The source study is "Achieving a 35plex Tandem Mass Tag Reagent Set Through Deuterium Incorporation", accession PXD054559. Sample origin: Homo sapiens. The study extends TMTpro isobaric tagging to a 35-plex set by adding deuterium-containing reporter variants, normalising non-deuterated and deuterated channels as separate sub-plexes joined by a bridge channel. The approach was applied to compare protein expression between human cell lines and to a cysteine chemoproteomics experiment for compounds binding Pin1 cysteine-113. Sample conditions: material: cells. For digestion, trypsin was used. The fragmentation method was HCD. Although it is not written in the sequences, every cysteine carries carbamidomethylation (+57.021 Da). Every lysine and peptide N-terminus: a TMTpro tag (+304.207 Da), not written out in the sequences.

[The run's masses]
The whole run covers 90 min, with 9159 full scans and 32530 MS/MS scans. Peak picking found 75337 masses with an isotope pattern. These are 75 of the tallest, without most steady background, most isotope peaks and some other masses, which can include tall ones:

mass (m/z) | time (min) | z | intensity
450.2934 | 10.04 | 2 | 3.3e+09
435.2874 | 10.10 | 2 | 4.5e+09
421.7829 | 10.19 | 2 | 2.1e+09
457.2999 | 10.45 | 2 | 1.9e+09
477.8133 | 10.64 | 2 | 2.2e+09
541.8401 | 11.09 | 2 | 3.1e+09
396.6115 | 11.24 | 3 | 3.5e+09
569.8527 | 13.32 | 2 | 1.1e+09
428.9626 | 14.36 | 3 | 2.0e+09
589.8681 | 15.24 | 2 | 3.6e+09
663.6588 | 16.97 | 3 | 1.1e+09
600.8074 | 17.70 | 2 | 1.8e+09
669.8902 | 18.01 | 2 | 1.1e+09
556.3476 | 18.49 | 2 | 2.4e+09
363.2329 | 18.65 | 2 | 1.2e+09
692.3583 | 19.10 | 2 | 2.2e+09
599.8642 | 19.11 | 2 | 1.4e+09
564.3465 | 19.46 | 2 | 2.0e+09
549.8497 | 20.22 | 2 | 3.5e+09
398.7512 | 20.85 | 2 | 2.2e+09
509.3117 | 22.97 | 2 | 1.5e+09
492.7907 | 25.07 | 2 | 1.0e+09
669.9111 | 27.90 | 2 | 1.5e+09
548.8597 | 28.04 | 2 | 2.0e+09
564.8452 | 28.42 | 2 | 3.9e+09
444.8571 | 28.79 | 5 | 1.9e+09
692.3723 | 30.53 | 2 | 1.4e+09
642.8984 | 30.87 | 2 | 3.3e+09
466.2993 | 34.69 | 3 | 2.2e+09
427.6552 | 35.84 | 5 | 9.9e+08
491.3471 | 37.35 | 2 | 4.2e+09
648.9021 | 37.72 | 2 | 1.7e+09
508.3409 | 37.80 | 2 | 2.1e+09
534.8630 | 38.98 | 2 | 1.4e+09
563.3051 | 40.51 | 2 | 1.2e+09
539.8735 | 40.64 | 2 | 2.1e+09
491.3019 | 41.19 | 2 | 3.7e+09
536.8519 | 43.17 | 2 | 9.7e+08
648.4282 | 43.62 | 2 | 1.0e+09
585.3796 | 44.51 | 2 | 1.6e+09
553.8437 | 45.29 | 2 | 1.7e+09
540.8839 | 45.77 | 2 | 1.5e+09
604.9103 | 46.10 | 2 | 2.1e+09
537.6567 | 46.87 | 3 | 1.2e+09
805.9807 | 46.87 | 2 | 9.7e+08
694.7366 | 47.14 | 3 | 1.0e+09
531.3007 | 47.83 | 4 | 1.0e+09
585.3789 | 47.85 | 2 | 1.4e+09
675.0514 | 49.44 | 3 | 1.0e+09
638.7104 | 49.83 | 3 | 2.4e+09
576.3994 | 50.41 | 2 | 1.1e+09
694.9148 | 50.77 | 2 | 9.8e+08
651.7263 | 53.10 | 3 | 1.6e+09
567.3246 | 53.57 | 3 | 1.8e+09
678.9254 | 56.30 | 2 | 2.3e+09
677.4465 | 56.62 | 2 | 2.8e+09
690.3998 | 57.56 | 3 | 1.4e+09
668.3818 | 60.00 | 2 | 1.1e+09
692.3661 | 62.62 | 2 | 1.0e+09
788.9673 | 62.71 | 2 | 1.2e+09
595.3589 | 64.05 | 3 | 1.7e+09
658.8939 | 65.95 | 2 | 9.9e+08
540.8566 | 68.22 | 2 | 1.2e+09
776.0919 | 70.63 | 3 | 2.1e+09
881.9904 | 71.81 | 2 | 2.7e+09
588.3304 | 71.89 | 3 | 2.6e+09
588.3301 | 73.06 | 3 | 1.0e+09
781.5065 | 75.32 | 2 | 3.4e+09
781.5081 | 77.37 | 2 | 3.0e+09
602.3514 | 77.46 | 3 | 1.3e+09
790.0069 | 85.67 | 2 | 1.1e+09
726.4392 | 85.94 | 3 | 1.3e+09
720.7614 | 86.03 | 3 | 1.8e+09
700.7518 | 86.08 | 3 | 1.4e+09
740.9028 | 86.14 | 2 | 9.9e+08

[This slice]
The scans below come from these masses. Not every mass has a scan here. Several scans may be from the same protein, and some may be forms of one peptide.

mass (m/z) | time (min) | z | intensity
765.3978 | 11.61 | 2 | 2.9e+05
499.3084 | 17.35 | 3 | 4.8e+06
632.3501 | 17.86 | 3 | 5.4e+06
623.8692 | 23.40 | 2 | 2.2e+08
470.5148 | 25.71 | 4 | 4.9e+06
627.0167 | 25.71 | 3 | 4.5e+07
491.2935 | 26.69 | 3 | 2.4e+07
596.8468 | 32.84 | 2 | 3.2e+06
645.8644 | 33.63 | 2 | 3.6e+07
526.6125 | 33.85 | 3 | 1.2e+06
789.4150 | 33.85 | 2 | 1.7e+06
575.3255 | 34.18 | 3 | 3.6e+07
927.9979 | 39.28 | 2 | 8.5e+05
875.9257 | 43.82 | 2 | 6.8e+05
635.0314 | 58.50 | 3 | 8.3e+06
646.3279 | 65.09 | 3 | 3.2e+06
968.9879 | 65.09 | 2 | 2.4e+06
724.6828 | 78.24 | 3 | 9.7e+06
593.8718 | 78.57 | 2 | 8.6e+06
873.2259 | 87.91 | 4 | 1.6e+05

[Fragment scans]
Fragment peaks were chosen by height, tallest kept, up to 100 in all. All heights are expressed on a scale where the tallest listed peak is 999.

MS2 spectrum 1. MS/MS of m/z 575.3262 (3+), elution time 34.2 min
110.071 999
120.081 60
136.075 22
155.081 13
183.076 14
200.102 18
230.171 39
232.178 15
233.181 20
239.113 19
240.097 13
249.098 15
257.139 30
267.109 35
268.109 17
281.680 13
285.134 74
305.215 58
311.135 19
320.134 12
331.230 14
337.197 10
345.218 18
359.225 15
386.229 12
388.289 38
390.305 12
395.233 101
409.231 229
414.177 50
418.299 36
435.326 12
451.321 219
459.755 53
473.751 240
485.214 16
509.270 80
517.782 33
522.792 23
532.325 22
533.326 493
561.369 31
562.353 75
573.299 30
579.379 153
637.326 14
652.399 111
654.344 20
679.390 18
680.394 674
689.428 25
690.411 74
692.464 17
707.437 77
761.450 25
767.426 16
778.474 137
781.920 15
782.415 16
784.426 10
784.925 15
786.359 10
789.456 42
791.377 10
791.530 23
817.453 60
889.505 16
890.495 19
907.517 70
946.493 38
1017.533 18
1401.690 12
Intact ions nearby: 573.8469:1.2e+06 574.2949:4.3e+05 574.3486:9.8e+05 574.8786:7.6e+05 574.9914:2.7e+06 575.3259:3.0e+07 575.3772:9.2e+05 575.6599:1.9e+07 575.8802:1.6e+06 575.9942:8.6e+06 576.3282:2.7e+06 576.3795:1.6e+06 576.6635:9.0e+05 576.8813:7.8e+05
Assignment: LDFHEAQQK
P(correct): 99%
Interpreted peaks: 110.07 -> immonium H, 120.08 -> immonium F, 200.10 -> int. AQ, 239.11 -> int. HE-CO, 249.10 -> int. HE-H2O, 257.14 -> int. FH-CO, 267.11 -> int. HE, 281.68 -> y(2)-NH3++, 285.13 -> int. FH, 305.22 -> whole tag, 390.31 -> a(1)+, 409.23 -> b(4)++, 414.18 -> int. FHE, 418.30 -> b(1)+, 451.32 -> y(1)+, 473.75 -> b(5)++, 485.21 -> int. FHEA, 509.27 -> b(6)++, 522.79 -> y(6)++, 533.33 -> b(2)+, 561.37 -> y(2)-H2O+, 562.35 -> y(2)-NH3+, 573.30 -> b(7)++, 579.38 -> y(2)+, 637.33 -> b(8)++, 652.40 -> a(3)+, 680.39 -> b(3)+, 689.43 -> y(3)-H2O+, 690.41 -> y(3)-NH3+, 707.44 -> y(3)+, 761.45 -> y(4)-NH3+, 778.47 -> y(4)+, 789.46 -> a(4)+, 817.45 -> b(4)+, 889.51 -> y(5)-H2O+, 890.50 -> y(5)-NH3+, 907.52 -> y(5)+, 946.49 -> b(5)+, 1017.53 -> b(6)+

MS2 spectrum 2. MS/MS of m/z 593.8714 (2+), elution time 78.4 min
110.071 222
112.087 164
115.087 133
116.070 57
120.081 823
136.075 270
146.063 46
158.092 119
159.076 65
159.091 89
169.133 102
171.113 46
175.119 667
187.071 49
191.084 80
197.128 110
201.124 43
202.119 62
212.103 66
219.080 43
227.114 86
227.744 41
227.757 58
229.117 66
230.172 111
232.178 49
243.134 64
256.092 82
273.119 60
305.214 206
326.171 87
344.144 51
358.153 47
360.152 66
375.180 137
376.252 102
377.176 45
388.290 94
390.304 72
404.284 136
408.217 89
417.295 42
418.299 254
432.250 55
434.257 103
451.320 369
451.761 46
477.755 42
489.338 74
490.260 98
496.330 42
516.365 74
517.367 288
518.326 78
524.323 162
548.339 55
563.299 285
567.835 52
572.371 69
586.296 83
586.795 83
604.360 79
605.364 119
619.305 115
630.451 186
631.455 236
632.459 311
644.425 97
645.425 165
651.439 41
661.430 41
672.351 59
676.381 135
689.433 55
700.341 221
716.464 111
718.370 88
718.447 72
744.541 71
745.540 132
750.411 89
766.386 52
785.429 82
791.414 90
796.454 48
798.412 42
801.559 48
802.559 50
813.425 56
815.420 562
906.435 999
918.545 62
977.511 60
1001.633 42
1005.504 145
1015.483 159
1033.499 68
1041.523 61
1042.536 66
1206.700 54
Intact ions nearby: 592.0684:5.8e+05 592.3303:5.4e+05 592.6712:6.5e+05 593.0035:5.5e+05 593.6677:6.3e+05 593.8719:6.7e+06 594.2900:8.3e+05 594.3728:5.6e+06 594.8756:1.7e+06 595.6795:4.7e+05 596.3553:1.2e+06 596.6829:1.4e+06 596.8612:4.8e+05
Assignment: not identified

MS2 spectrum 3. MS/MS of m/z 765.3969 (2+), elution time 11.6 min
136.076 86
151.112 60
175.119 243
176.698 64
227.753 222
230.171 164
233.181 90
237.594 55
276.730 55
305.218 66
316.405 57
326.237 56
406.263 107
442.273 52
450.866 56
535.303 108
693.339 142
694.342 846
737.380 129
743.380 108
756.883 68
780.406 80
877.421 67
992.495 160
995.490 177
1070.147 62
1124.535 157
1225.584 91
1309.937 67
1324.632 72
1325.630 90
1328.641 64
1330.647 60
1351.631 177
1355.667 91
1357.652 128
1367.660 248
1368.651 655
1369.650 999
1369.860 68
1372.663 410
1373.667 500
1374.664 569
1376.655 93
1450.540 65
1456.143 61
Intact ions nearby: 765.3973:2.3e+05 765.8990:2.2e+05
Assignment: TETNGGQVTYR
P(correct): 99%
Interpreted peaks: 136.08 -> immonium Y, 175.12 -> y(1)+, 406.26 -> b(1)+, 535.30 -> b(2)+, 756.88 -> parent-NH3++, 780.41 -> y(7)+, 877.42 -> y(8)-NH3+, 992.50 -> b(7)+, 995.49 -> y(9)+, 1124.54 -> y(10)+, 1355.67 -> b(10)+

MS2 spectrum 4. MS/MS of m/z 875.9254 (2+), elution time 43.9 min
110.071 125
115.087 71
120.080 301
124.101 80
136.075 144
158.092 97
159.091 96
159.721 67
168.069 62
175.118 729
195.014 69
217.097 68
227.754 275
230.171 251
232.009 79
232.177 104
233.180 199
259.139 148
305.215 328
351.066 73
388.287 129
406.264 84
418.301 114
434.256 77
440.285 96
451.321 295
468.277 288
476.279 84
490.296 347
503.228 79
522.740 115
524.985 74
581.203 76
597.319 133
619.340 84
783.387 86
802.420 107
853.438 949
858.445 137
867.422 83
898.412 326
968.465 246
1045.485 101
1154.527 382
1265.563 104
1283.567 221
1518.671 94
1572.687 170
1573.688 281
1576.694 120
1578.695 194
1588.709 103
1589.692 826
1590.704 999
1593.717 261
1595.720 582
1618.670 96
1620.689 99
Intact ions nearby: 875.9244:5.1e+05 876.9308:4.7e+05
Assignment: YEGEDFSETLTR
P(correct): 99%
Interpreted peaks: 120.08 -> immonium F, 136.08 -> immonium Y, 158.09 -> y(1)-NH3+, 175.12 -> y(1)+, 259.14 -> y(2)-NH3+, 305.22 -> whole tag, 440.29 -> a(1)+, 468.28 -> b(1)+, 490.30 -> y(4)+, 597.32 -> b(2)+, 619.34 -> y(5)+, 783.39 -> b(4)+, 853.44 -> y(7)+, 867.42 -> parent-NH3++, 898.41 -> b(5)+, 968.47 -> y(8)+, 1045.49 -> b(6)+, 1154.53 -> y(10)+, 1265.56 -> y(11)-H2O+, 1283.57 -> y(11)+

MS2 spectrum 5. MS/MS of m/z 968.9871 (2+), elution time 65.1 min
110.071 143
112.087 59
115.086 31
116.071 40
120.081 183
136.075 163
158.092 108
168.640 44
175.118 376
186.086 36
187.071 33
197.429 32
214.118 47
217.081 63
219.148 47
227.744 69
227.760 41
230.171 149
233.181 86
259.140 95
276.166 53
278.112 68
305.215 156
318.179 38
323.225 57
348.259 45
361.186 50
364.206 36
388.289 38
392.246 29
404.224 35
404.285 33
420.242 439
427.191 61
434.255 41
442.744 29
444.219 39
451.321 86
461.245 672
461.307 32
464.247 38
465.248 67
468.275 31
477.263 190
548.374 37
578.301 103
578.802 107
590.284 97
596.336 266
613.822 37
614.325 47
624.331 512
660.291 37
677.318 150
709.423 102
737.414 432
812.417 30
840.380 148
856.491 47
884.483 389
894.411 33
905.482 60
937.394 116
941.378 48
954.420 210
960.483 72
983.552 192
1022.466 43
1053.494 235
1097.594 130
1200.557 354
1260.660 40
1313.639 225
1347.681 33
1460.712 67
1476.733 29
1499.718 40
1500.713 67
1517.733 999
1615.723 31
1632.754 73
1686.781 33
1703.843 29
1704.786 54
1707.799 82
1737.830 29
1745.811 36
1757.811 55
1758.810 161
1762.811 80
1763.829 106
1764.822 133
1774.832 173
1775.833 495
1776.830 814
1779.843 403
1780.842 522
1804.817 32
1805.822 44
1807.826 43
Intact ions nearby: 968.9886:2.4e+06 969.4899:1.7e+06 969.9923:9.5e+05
Assignment: DGFIFVNYSEGQTR
P(correct): 99%
Interpreted peaks: 112.09 -> immonium R-NH3, 120.08 -> immonium F, 136.08 -> immonium Y, 158.09 -> y(1)-NH3+, 175.12 -> y(1)+, 186.09 -> int. GQ, 187.07 -> int. EG, 214.12 -> int. VN, 217.08 -> int. SE, 259.14 -> y(2)-NH3+, 276.17 -> y(2)+, 278.11 -> int. NY, 305.22 -> whole tag, 318.18 -> int. GFI, 361.19 -> int. FVN, 392.25 -> a(1)+, 404.22 -> y(3)+, 420.24 -> b(1)+, 444.22 -> y(4)-NH3+, 461.25 -> y(4)+, 465.25 -> int. GFIF, 477.26 -> b(2)+, 590.28 -> y(5)+, 596.34 -> a(3)+, 624.33 -> b(3)+, 660.29 -> y(6)-NH3+, 677.32 -> y(6)+, 709.42 -> a(4)+, 737.41 -> b(4)+, 840.38 -> y(7)+, 856.49 -> a(5)+, 884.48 -> b(5)+, 937.39 -> y(8)-NH3+, 954.42 -> y(8)+, 960.48 -> parent-NH3++, 983.55 -> b(6)+, 1053.49 -> y(9)+, 1097.59 -> b(7)+, 1200.56 -> y(10)+, 1260.66 -> b(8)+, 1313.64 -> y(11)+, 1347.68 -> b(9)+, 1460.71 -> y(12)+, 1476.73 -> b(10)+, 1499.72 -> y(13)-H2O+, 1500.71 -> y(13)-NH3+, 1517.73 -> y(13)+, 1745.81 -> b(13)-NH3+

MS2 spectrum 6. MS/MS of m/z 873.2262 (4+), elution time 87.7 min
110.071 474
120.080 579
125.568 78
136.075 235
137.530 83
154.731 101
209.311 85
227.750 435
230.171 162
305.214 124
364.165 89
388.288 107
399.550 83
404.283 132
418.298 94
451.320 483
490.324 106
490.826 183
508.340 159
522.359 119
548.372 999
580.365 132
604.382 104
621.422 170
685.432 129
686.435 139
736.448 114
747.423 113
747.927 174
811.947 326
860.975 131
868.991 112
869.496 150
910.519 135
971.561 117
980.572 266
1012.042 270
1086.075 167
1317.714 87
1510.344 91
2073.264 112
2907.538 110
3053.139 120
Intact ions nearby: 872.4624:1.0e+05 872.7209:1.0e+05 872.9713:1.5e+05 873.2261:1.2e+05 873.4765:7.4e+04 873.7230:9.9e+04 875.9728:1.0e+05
Assignment: no reliable match

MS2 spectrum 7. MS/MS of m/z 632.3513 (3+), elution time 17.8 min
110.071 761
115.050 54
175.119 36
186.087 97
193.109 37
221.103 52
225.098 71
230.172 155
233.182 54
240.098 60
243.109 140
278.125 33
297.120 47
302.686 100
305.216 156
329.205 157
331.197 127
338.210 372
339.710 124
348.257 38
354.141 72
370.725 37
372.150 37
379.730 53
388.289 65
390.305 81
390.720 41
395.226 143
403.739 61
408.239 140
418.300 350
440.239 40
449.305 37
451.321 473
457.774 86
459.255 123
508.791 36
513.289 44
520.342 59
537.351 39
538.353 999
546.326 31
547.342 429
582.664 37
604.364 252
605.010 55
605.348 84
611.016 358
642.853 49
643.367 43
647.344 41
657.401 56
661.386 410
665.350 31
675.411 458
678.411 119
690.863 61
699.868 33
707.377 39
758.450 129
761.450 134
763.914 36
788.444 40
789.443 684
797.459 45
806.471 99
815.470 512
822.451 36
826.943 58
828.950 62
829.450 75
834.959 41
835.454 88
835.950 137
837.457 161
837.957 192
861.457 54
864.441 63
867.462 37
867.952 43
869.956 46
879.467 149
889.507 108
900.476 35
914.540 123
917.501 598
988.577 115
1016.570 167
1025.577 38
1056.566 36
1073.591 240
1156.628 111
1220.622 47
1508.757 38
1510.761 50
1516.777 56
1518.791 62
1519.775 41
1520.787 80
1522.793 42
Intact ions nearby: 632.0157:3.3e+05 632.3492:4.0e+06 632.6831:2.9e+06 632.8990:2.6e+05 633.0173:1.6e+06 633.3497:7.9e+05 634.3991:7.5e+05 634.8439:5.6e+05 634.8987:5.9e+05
Assignment: LEGGQQVGM(+15.99)HSK
P(correct): 99%
Interpreted peaks: 110.07 -> immonium H, 115.05 -> int. GG, 186.09 -> int. GQ, 225.10 -> int. HS, 243.11 -> int. GGQ, 305.22 -> whole tag, 329.21 -> y(3)-H2O++, 338.21 -> y(3)++, 372.15 -> int. EGGQ, 390.31 -> a(1)+, 408.24 -> y(5)-CH4SO++, 418.30 -> b(1)+, 440.24 -> y(5)++, 451.32 -> y(1)+, 520.34 -> y(2)-H2O+, 538.35 -> y(2)+, 547.34 -> b(2)+, 604.36 -> b(3)+, 611.02 -> parent-CH4SO+++, 657.40 -> y(3)-H2O+, 661.39 -> b(4)+, 675.41 -> y(3)+, 758.45 -> y(4)-CH4SO+, 761.45 -> a(5)+, 789.44 -> b(5)+, 815.47 -> y(5)-CH4SO+, 822.45 -> y(4)+, 861.46 -> y(5)-H2O+, 879.47 -> y(5)+, 889.51 -> a(6)+, 900.48 -> b(6)-NH3+, 914.54 -> y(6)-CH4SO+, 917.50 -> b(6)+, 988.58 -> a(7)+, 1016.57 -> b(7)+, 1056.57 -> b(8)-NH3+, 1073.59 -> b(8)+, 1156.63 -> b(9)-CH4SO+, 1220.62 -> b(9)+

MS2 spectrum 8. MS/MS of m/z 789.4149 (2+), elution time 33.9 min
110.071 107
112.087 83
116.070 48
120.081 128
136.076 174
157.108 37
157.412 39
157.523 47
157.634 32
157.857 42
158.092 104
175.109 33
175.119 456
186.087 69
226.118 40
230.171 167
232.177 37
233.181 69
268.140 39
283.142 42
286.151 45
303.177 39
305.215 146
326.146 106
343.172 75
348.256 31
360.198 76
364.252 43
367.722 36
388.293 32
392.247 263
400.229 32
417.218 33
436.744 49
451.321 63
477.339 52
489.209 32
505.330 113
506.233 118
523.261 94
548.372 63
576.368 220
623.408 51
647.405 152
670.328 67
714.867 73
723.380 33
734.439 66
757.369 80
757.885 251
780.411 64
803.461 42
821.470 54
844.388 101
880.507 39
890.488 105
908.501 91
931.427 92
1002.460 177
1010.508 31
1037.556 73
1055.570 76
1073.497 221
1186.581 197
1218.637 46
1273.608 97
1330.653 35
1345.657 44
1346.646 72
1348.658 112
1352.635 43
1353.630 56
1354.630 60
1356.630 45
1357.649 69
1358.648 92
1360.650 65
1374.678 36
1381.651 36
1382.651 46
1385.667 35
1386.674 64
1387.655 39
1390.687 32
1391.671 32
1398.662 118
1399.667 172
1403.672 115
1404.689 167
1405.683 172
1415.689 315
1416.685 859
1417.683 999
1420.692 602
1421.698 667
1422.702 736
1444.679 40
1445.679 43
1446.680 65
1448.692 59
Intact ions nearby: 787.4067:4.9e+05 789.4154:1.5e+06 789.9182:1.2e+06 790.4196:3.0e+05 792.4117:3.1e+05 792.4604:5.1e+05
Assignment: SLAASSSFYGQR
P(correct): 99%
Interpreted peaks: 112.09 -> immonium R-NH3, 120.08 -> immonium F, 136.08 -> immonium Y, 157.11 -> y(1)-H2O+, 158.09 -> y(1)-NH3+, 175.12 -> y(1)+, 286.15 -> y(2)-NH3+, 303.18 -> y(2)+, 305.22 -> whole tag, 343.17 -> y(3)-NH3+, 360.20 -> y(3)+, 364.25 -> a(1)+, 392.25 -> b(1)+, 477.34 -> a(2)+, 505.33 -> b(2)+, 506.23 -> y(4)-NH3+, 523.26 -> y(4)+, 548.37 -> a(3)+, 576.37 -> b(3)+, 647.41 -> b(4)+, 670.33 -> y(5)+, 734.44 -> b(5)+, 757.37 -> y(6)+, 780.41 -> parent-H2O++, 803.46 -> b(6)-H2O+, 821.47 -> b(6)+, 844.39 -> y(7)+, 880.51 -> a(7)+, 890.49 -> b(7)-H2O+, 908.50 -> b(7)+, 931.43 -> y(8)+, 1002.46 -> y(9)+, 1037.56 -> b(8)-H2O+, 1055.57 -> b(8)+, 1073.50 -> y(10)+, 1186.58 -> y(11)+, 1218.64 -> b(9)+, 1386.67 -> b(11)-NH3+

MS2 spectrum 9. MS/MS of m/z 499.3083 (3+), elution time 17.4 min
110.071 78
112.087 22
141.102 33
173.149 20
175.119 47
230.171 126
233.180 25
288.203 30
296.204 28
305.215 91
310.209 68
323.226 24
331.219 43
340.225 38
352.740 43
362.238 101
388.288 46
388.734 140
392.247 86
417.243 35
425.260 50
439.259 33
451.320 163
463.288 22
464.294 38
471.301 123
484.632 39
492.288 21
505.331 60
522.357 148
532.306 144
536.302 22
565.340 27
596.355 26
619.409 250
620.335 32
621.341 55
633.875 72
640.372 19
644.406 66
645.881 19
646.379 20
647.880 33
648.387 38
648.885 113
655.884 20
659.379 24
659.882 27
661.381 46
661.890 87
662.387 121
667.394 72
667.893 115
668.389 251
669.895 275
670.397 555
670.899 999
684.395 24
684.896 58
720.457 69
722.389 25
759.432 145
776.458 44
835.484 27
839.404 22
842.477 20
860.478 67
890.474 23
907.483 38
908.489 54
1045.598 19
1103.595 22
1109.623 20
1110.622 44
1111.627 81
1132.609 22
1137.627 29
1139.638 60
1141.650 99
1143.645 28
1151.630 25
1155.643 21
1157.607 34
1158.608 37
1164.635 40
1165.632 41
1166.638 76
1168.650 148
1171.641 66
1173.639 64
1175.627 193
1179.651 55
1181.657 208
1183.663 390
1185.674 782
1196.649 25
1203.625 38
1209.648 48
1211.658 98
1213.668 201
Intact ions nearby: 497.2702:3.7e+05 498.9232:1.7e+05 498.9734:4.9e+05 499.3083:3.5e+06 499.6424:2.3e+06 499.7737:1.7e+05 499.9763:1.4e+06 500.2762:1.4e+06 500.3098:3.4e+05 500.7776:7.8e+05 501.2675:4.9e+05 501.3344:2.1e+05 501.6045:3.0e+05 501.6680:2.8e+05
Assignment: SIRDTPAK
P(correct): 99%
Interpreted peaks: 112.09 -> immonium R-NH3, 305.22 -> whole tag, 310.21 -> y(3)++, 331.22 -> b(3)++, 388.73 -> b(4)++, 392.25 -> b(1)+, 439.26 -> b(5)++, 451.32 -> y(1)+, 505.33 -> b(2)+, 522.36 -> y(2)+, 619.41 -> y(3)+, 644.41 -> b(3)-NH3+, 720.46 -> y(4)+, 759.43 -> b(4)-NH3+, 776.46 -> b(4)+, 835.48 -> y(5)+, 860.48 -> b(5)-NH3+, 1045.60 -> b(7)+

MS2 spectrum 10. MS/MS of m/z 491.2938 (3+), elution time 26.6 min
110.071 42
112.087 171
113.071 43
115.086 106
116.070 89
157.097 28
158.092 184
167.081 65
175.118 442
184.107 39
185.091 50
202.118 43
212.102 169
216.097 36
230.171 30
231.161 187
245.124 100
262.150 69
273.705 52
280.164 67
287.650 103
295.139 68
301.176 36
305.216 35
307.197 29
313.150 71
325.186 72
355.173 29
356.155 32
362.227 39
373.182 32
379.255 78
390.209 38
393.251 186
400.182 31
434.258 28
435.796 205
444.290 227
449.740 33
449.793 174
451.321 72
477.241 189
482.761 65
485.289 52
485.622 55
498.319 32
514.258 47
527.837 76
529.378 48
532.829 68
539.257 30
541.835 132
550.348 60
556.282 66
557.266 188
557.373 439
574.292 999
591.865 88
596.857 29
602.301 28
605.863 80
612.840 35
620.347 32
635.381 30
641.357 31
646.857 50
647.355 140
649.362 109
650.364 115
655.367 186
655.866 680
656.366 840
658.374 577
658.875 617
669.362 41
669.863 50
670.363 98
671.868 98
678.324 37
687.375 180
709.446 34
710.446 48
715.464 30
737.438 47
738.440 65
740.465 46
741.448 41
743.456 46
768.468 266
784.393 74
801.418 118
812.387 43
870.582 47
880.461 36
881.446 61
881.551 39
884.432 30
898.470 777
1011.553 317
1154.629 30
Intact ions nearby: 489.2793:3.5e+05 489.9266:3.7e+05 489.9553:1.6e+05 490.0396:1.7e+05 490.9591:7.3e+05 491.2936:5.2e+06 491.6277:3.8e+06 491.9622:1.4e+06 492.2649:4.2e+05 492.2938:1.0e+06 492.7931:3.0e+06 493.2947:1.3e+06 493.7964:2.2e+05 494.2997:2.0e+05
Assignment: RLPNLPSQSR
P(correct): 99%
Interpreted peaks: 112.09 -> immonium R-NH3, 157.10 -> int. PS-CO, 158.09 -> y(1)-NH3+, 167.08 -> int. PS-H2O, 175.12 -> y(1)+, 184.11 -> int. PN-CO, 185.09 -> int. PS, 212.10 -> int. PN, 216.10 -> int. SQ, 231.16 -> b(1)++, 245.12 -> y(2)-NH3+, 262.15 -> y(2)+, 287.65 -> y(5)++, 295.14 -> int. PSQ-H2O, 305.22 -> whole tag, 313.15 -> int. PSQ, 325.19 -> int. LPN, 373.18 -> y(3)-NH3+, 390.21 -> y(3)+, 393.25 -> b(4)++, 400.18 -> int. PSQS, 449.74 -> y(8)++, 449.79 -> b(5)++, 477.24 -> y(4)+, 485.29 -> parent-H2O+++, 485.62 -> parent-NH3+++, 498.32 -> b(6)++, 532.83 -> b(7)-H2O++, 541.84 -> b(7)++, 556.28 -> y(5)-H2O+, 557.27 -> y(5)-NH3+, 557.37 -> b(2)-NH3+, 574.29 -> y(5)+, 596.86 -> b(8)-H2O++, 605.86 -> b(8)++, 669.36 -> y(6)-H2O+, 687.38 -> y(6)+, 768.47 -> b(4)-NH3+, 784.39 -> y(7)-NH3+, 801.42 -> y(7)+, 880.46 -> y(8)-H2O+, 881.45 -> y(8)-NH3+, 881.55 -> b(5)-NH3+, 898.47 -> y(8)+, 1011.55 -> y(9)+

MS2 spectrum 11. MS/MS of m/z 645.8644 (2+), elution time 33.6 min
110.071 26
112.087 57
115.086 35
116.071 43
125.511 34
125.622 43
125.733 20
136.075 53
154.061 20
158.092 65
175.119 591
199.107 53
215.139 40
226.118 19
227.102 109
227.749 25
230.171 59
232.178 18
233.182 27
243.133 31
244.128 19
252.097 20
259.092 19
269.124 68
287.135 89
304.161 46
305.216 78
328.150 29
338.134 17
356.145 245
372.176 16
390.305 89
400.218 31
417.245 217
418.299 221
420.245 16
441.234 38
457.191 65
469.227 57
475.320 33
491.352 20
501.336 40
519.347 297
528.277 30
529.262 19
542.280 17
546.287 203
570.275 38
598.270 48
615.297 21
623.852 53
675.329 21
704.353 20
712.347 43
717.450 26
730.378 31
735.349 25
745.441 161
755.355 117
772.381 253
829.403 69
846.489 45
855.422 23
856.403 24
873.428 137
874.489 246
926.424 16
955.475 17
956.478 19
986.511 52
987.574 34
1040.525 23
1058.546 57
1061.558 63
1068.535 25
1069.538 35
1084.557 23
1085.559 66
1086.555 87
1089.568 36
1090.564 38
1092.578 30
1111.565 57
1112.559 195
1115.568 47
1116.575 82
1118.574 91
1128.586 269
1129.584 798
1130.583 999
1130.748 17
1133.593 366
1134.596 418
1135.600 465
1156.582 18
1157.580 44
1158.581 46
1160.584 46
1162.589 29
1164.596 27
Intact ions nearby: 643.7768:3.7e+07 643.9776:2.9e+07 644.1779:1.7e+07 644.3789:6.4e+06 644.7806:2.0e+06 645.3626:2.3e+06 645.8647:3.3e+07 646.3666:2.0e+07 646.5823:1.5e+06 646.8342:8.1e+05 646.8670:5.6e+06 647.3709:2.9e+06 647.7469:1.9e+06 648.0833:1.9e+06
Assignment: LTPEEIER
P(correct): 95%
Interpreted peaks: 112.09 -> immonium R-NH3, 158.09 -> y(1)-NH3+, 175.12 -> y(1)+, 287.14 -> y(2)-NH3+, 304.16 -> y(2)+, 305.22 -> whole tag, 328.15 -> int. TPE, 338.13 -> int. PEE-H2O, 356.15 -> int. PEE, 372.18 -> int. EEI, 390.31 -> a(1)+, 400.22 -> y(3)-NH3+, 417.25 -> y(3)+, 418.30 -> b(1)+, 457.19 -> int. TPEE, 469.23 -> int. PEEI, 491.35 -> a(2)+, 501.34 -> b(2)-H2O+, 519.35 -> b(2)+, 528.28 -> y(4)-H2O+, 529.26 -> y(4)-NH3+, 546.29 -> y(4)+, 598.27 -> int. PEEIE, 675.33 -> y(5)+, 717.45 -> a(4)+, 745.44 -> b(4)+, 755.36 -> y(6)-NH3+, 772.38 -> y(6)+, 846.49 -> a(5)+, 855.42 -> y(7)-H2O+, 856.40 -> y(7)-NH3+, 873.43 -> y(7)+, 874.49 -> b(5)+, 987.57 -> b(6)+

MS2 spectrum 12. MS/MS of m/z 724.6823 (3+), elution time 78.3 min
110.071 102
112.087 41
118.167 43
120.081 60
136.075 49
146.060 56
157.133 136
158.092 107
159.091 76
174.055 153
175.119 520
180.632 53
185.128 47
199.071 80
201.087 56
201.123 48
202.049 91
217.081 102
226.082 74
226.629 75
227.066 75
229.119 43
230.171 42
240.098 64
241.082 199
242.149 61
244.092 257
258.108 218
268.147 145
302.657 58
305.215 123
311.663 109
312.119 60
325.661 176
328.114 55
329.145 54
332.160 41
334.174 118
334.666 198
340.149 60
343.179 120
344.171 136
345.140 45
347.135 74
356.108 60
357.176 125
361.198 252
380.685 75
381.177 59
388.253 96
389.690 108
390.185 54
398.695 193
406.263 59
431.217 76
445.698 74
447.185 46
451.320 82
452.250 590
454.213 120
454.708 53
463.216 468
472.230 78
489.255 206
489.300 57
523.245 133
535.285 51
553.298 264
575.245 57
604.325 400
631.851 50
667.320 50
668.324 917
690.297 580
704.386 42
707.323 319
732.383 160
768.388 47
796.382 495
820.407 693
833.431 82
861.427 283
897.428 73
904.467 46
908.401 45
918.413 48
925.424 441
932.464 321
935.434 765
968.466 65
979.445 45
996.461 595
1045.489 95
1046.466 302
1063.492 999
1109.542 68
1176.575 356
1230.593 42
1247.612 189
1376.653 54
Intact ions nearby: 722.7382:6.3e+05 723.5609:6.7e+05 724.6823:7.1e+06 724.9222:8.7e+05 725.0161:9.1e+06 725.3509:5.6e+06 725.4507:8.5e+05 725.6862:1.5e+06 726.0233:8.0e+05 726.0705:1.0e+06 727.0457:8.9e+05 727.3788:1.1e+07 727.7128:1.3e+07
Assignment: M(+15.99)TDQEAIQDLW(+31.99)QWR
P(correct): 90%
Interpreted peaks: 112.09 -> immonium R-NH3, 157.13 -> int. AI-CO, 158.09 -> y(1)-NH3+, 159.09 -> immonium W, 175.12 -> y(1)+, 185.13 -> int. AI, 199.07 -> int. TD-H2O, 201.09 -> int. EA, 201.12 -> int. DL-CO, 217.08 -> int. TD, 229.12 -> int. DL, 240.10 -> int. QE-H2O, 242.15 -> int. IQ, 244.09 -> int. DQ, 258.11 -> int. QE, 305.22 -> whole tag, 329.15 -> int. QEA, 332.16 -> int. LW(+31.99), 344.17 -> y(2)-NH3+, 345.14 -> int. TDQ, 347.14 -> int. W(+31.99)Q, 357.18 -> int. IQD, 361.20 -> y(2)+, 447.19 -> int. DLW(+31.99), 452.25 -> b(1)+, 472.23 -> y(3)-NH3+, 489.26 -> y(3)+, 489.30 -> b(2)-CH4SO+, 523.25 -> y(7)-H2O++, 535.29 -> b(2)-H2O+, 553.30 -> b(2)+, 575.25 -> int. QDLW(+31.99), 604.33 -> b(3)-CH4SO+, 668.32 -> b(3)+, 690.30 -> y(4)-NH3+, 707.32 -> y(4)+, 732.38 -> b(4)-CH4SO+, 768.39 -> a(4)+, 796.38 -> b(4)+, 820.41 -> y(5)+, 861.43 -> b(5)-CH4SO+, 897.43 -> a(5)+, 908.40 -> b(5)-NH3+, 918.41 -> y(6)-NH3+, 925.42 -> b(5)+, 932.46 -> b(6)-CH4SO+, 935.43 -> y(6)+, 968.47 -> a(6)+, 996.46 -> b(6)+, 1045.49 -> y(7)-H2O+, 1046.47 -> y(7)-NH3+, 1063.49 -> y(7)+, 1109.54 -> b(7)+, 1176.58 -> y(8)+, 1230.59 -> y(9)-NH3+, 1247.61 -> y(9)+, 1376.65 -> y(10)+

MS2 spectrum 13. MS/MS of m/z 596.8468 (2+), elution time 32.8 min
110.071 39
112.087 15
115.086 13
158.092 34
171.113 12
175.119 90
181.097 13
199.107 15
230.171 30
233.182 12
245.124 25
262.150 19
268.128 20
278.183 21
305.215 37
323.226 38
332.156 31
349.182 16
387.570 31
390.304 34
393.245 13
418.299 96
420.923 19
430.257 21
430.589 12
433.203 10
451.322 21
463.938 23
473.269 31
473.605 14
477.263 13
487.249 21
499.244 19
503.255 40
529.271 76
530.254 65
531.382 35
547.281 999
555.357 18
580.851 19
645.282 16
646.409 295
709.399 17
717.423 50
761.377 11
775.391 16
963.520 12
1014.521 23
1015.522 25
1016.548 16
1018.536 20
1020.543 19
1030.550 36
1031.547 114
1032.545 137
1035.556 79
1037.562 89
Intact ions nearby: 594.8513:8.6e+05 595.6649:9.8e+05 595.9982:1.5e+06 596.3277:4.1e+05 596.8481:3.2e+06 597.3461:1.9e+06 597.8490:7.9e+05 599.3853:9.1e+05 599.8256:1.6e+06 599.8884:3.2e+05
Assignment: LLDPTSSR
P(correct): 99%
Interpreted peaks: 112.09 -> immonium R-NH3, 158.09 -> y(1)-NH3+, 171.11 -> int. PT-CO, 175.12 -> y(1)+, 181.10 -> int. PT-H2O, 199.11 -> int. PT, 245.12 -> y(2)-NH3+, 262.15 -> y(2)+, 305.22 -> whole tag, 332.16 -> y(3)-NH3+, 349.18 -> y(3)+, 390.30 -> a(1)+, 418.30 -> b(1)+, 433.20 -> y(4)-NH3+, 529.27 -> y(5)-H2O+, 530.25 -> y(5)-NH3+, 531.38 -> b(2)+, 547.28 -> y(5)+, 645.28 -> y(6)-NH3+, 646.41 -> b(3)+, 775.39 -> y(7)+

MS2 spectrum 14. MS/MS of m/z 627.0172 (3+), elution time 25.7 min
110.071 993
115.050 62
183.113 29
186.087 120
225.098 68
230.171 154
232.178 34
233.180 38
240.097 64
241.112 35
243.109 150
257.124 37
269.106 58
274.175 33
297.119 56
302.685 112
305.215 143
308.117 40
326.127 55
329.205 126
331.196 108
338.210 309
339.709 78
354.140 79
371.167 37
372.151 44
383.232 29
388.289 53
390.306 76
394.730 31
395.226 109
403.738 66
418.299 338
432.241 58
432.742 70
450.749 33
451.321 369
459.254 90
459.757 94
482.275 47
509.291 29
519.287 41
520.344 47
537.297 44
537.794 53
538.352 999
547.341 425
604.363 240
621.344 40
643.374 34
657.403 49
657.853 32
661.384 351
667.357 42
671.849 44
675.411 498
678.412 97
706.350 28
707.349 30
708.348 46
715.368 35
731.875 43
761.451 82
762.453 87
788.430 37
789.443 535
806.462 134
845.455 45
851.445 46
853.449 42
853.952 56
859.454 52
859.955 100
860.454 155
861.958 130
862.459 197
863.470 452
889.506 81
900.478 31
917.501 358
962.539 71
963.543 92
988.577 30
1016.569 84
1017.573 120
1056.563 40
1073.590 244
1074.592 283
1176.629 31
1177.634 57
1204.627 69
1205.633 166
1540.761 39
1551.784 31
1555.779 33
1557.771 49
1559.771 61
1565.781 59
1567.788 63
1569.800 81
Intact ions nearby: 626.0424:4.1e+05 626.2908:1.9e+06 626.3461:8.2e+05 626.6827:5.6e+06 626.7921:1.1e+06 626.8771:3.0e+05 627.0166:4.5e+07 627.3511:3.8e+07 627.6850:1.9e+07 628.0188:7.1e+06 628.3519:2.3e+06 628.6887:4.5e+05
Against scan 7, this peptide measures about 16.00 Da lighter. Shared peaks include that scan's b(5)+, b(6)+, b(7)+, b(8)+, y(1)+, y(2)+, y(3)+ and y(3)++. Moved by the same mass, divided by the ion's charge: scan 7's b(9)+ to 1204.63, y(5)+ to 863.47, y(5)++ to 432.24.
Assignment: LEGGQQVGMHSK
P(correct): 99%
Interpreted peaks: 110.07 -> immonium H, 115.05 -> int. GG, 186.09 -> int. GQ, 225.10 -> int. HS, 241.11 -> int. MH-CO, 243.11 -> int. GGQ, 257.12 -> int. QQ, 269.11 -> int. MH, 305.22 -> whole tag, 326.13 -> int. GMH, 329.21 -> y(3)-H2O++, 338.21 -> y(3)++, 371.17 -> int. GGQQ, 372.15 -> int. EGGQ, 390.31 -> a(1)+, 418.30 -> b(1)+, 432.24 -> y(5)++, 451.32 -> y(1)+, 520.34 -> y(2)-H2O+, 538.35 -> y(2)+, 547.34 -> b(2)+, 604.36 -> b(3)+, 621.34 -> parent-NH3+++, 643.37 -> b(4)-H2O+, 657.40 -> y(3)-H2O+, 657.85 -> y(10)-H2O++, 661.38 -> b(4)+, 675.41 -> y(3)+, 706.35 -> b(11)-NH3++, 761.45 -> a(5)+, 789.44 -> b(5)+, 845.46 -> y(5)-H2O+, 863.47 -> y(5)+, 889.51 -> a(6)+, 900.48 -> b(6)-NH3+, 917.50 -> b(6)+, 962.54 -> y(6)+, 988.58 -> a(7)+, 1016.57 -> b(7)+, 1056.56 -> b(8)-NH3+, 1073.59 -> b(8)+, 1074.59 -> b(8)+ isotope, 1204.63 -> b(9)+

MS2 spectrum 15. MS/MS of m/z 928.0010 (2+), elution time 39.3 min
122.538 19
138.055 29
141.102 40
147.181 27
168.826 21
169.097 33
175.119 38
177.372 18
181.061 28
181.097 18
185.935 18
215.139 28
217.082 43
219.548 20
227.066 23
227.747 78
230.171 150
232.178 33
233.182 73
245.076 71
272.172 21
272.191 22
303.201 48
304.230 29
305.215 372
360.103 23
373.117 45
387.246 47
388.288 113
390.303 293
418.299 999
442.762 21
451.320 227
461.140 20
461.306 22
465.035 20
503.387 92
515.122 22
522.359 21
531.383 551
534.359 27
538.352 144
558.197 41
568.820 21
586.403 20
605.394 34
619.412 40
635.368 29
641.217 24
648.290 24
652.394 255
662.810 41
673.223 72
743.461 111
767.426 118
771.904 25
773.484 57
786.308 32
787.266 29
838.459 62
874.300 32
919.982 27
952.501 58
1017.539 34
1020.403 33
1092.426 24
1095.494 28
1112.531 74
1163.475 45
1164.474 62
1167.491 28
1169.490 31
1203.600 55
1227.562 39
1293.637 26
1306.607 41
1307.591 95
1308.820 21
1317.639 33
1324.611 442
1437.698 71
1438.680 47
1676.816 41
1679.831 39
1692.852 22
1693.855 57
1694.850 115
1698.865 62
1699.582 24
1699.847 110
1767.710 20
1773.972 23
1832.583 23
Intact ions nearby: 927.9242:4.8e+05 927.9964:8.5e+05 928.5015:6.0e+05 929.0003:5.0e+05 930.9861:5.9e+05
Assignment: IIPDCNADNSK
P(correct): 99%
Interpreted peaks: 305.22 -> whole tag, 373.12 -> int. PDC, 390.30 -> a(1)+, 418.30 -> b(1)+, 451.32 -> y(1)+, 503.39 -> a(2)+, 531.38 -> b(2)+, 538.35 -> y(2)+, 558.20 -> int. PDCNA, 635.37 -> y(3)-NH3+, 652.39 -> y(3)+, 662.81 -> y(9)++, 673.22 -> int. PDCNAD, 743.46 -> b(4)+, 767.43 -> y(4)+, 838.46 -> y(5)+, 952.50 -> y(6)+, 1017.54 -> b(6)+, 1112.53 -> y(7)+, 1203.60 -> b(8)+, 1227.56 -> y(8)+, 1306.61 -> y(9)-H2O+, 1307.59 -> y(9)-NH3+, 1317.64 -> b(9)+, 1324.61 -> y(9)+, 1437.70 -> y(10)+

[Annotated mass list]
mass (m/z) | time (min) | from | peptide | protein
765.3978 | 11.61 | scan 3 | TETNGGQVTYR | USF2
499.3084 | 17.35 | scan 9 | SIRDTPAK | NPM1
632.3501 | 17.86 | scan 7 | LEGGQQVGM(+15.99)HSK | NEK9
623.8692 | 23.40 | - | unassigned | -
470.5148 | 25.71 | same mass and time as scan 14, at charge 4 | LEGGQQVGMHSK | NEK9
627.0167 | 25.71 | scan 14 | LEGGQQVGMHSK | NEK9
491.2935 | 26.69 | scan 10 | RLPNLPSQSR | ZNF638
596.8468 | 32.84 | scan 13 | LLDPTSSR | MOGS
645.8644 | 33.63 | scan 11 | LTPEEIER | HSPA5 (or a close relative)
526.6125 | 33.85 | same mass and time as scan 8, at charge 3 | SLAASSSFYGQR | MOGS
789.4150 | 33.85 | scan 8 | SLAASSSFYGQR | MOGS
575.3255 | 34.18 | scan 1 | LDFHEAQQK | ZNF638
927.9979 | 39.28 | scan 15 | IIPDCNADNSK | USF2
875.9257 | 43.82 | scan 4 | YEGEDFSETLTR | HSPA5
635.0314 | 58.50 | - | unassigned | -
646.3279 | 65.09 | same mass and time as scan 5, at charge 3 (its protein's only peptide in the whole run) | DGFIFVNYSEGQTR | WDFY3 (rests on one peptide)
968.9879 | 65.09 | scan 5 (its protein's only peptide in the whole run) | DGFIFVNYSEGQTR | WDFY3 (rests on one peptide)
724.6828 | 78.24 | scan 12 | M(+15.99)TDQEAIQDLW(+31.99)QWR | NPM1
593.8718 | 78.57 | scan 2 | unassigned | -
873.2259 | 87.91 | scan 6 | unassigned | -

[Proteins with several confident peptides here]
- Scans 1 and 10: 2 peptides of Zinc finger protein 638 (ZNF638, Q14966). These scans cover residues 87-95 and 185-194 of its 1978 residues.
- Scans 3 and 15: 2 peptides of Upstream stimulatory factor 2 (USF2, Q15853). These scans cover residues 70-80 and 261-271 of its 346 residues.
- Scans 4 and 11: 2 peptides of Endoplasmic reticulum chaperone BiP (HSPA5, P11021). These scans cover residues 313-324 and 533-540 of its 654 residues. 1 of the peptides could also come from a close relative.
- Scans 8 and 13: 2 peptides of Mannosyl-oligosaccharide glucosidase (MOGS, Q13724). These scans cover residues 701-708 and 730-741 of its 837 residues.
- Scans 9 and 12: 2 peptides of Nucleophosmin (NPM1, P06748). These scans cover residues 195-202 and 278-291 of its 294 residues.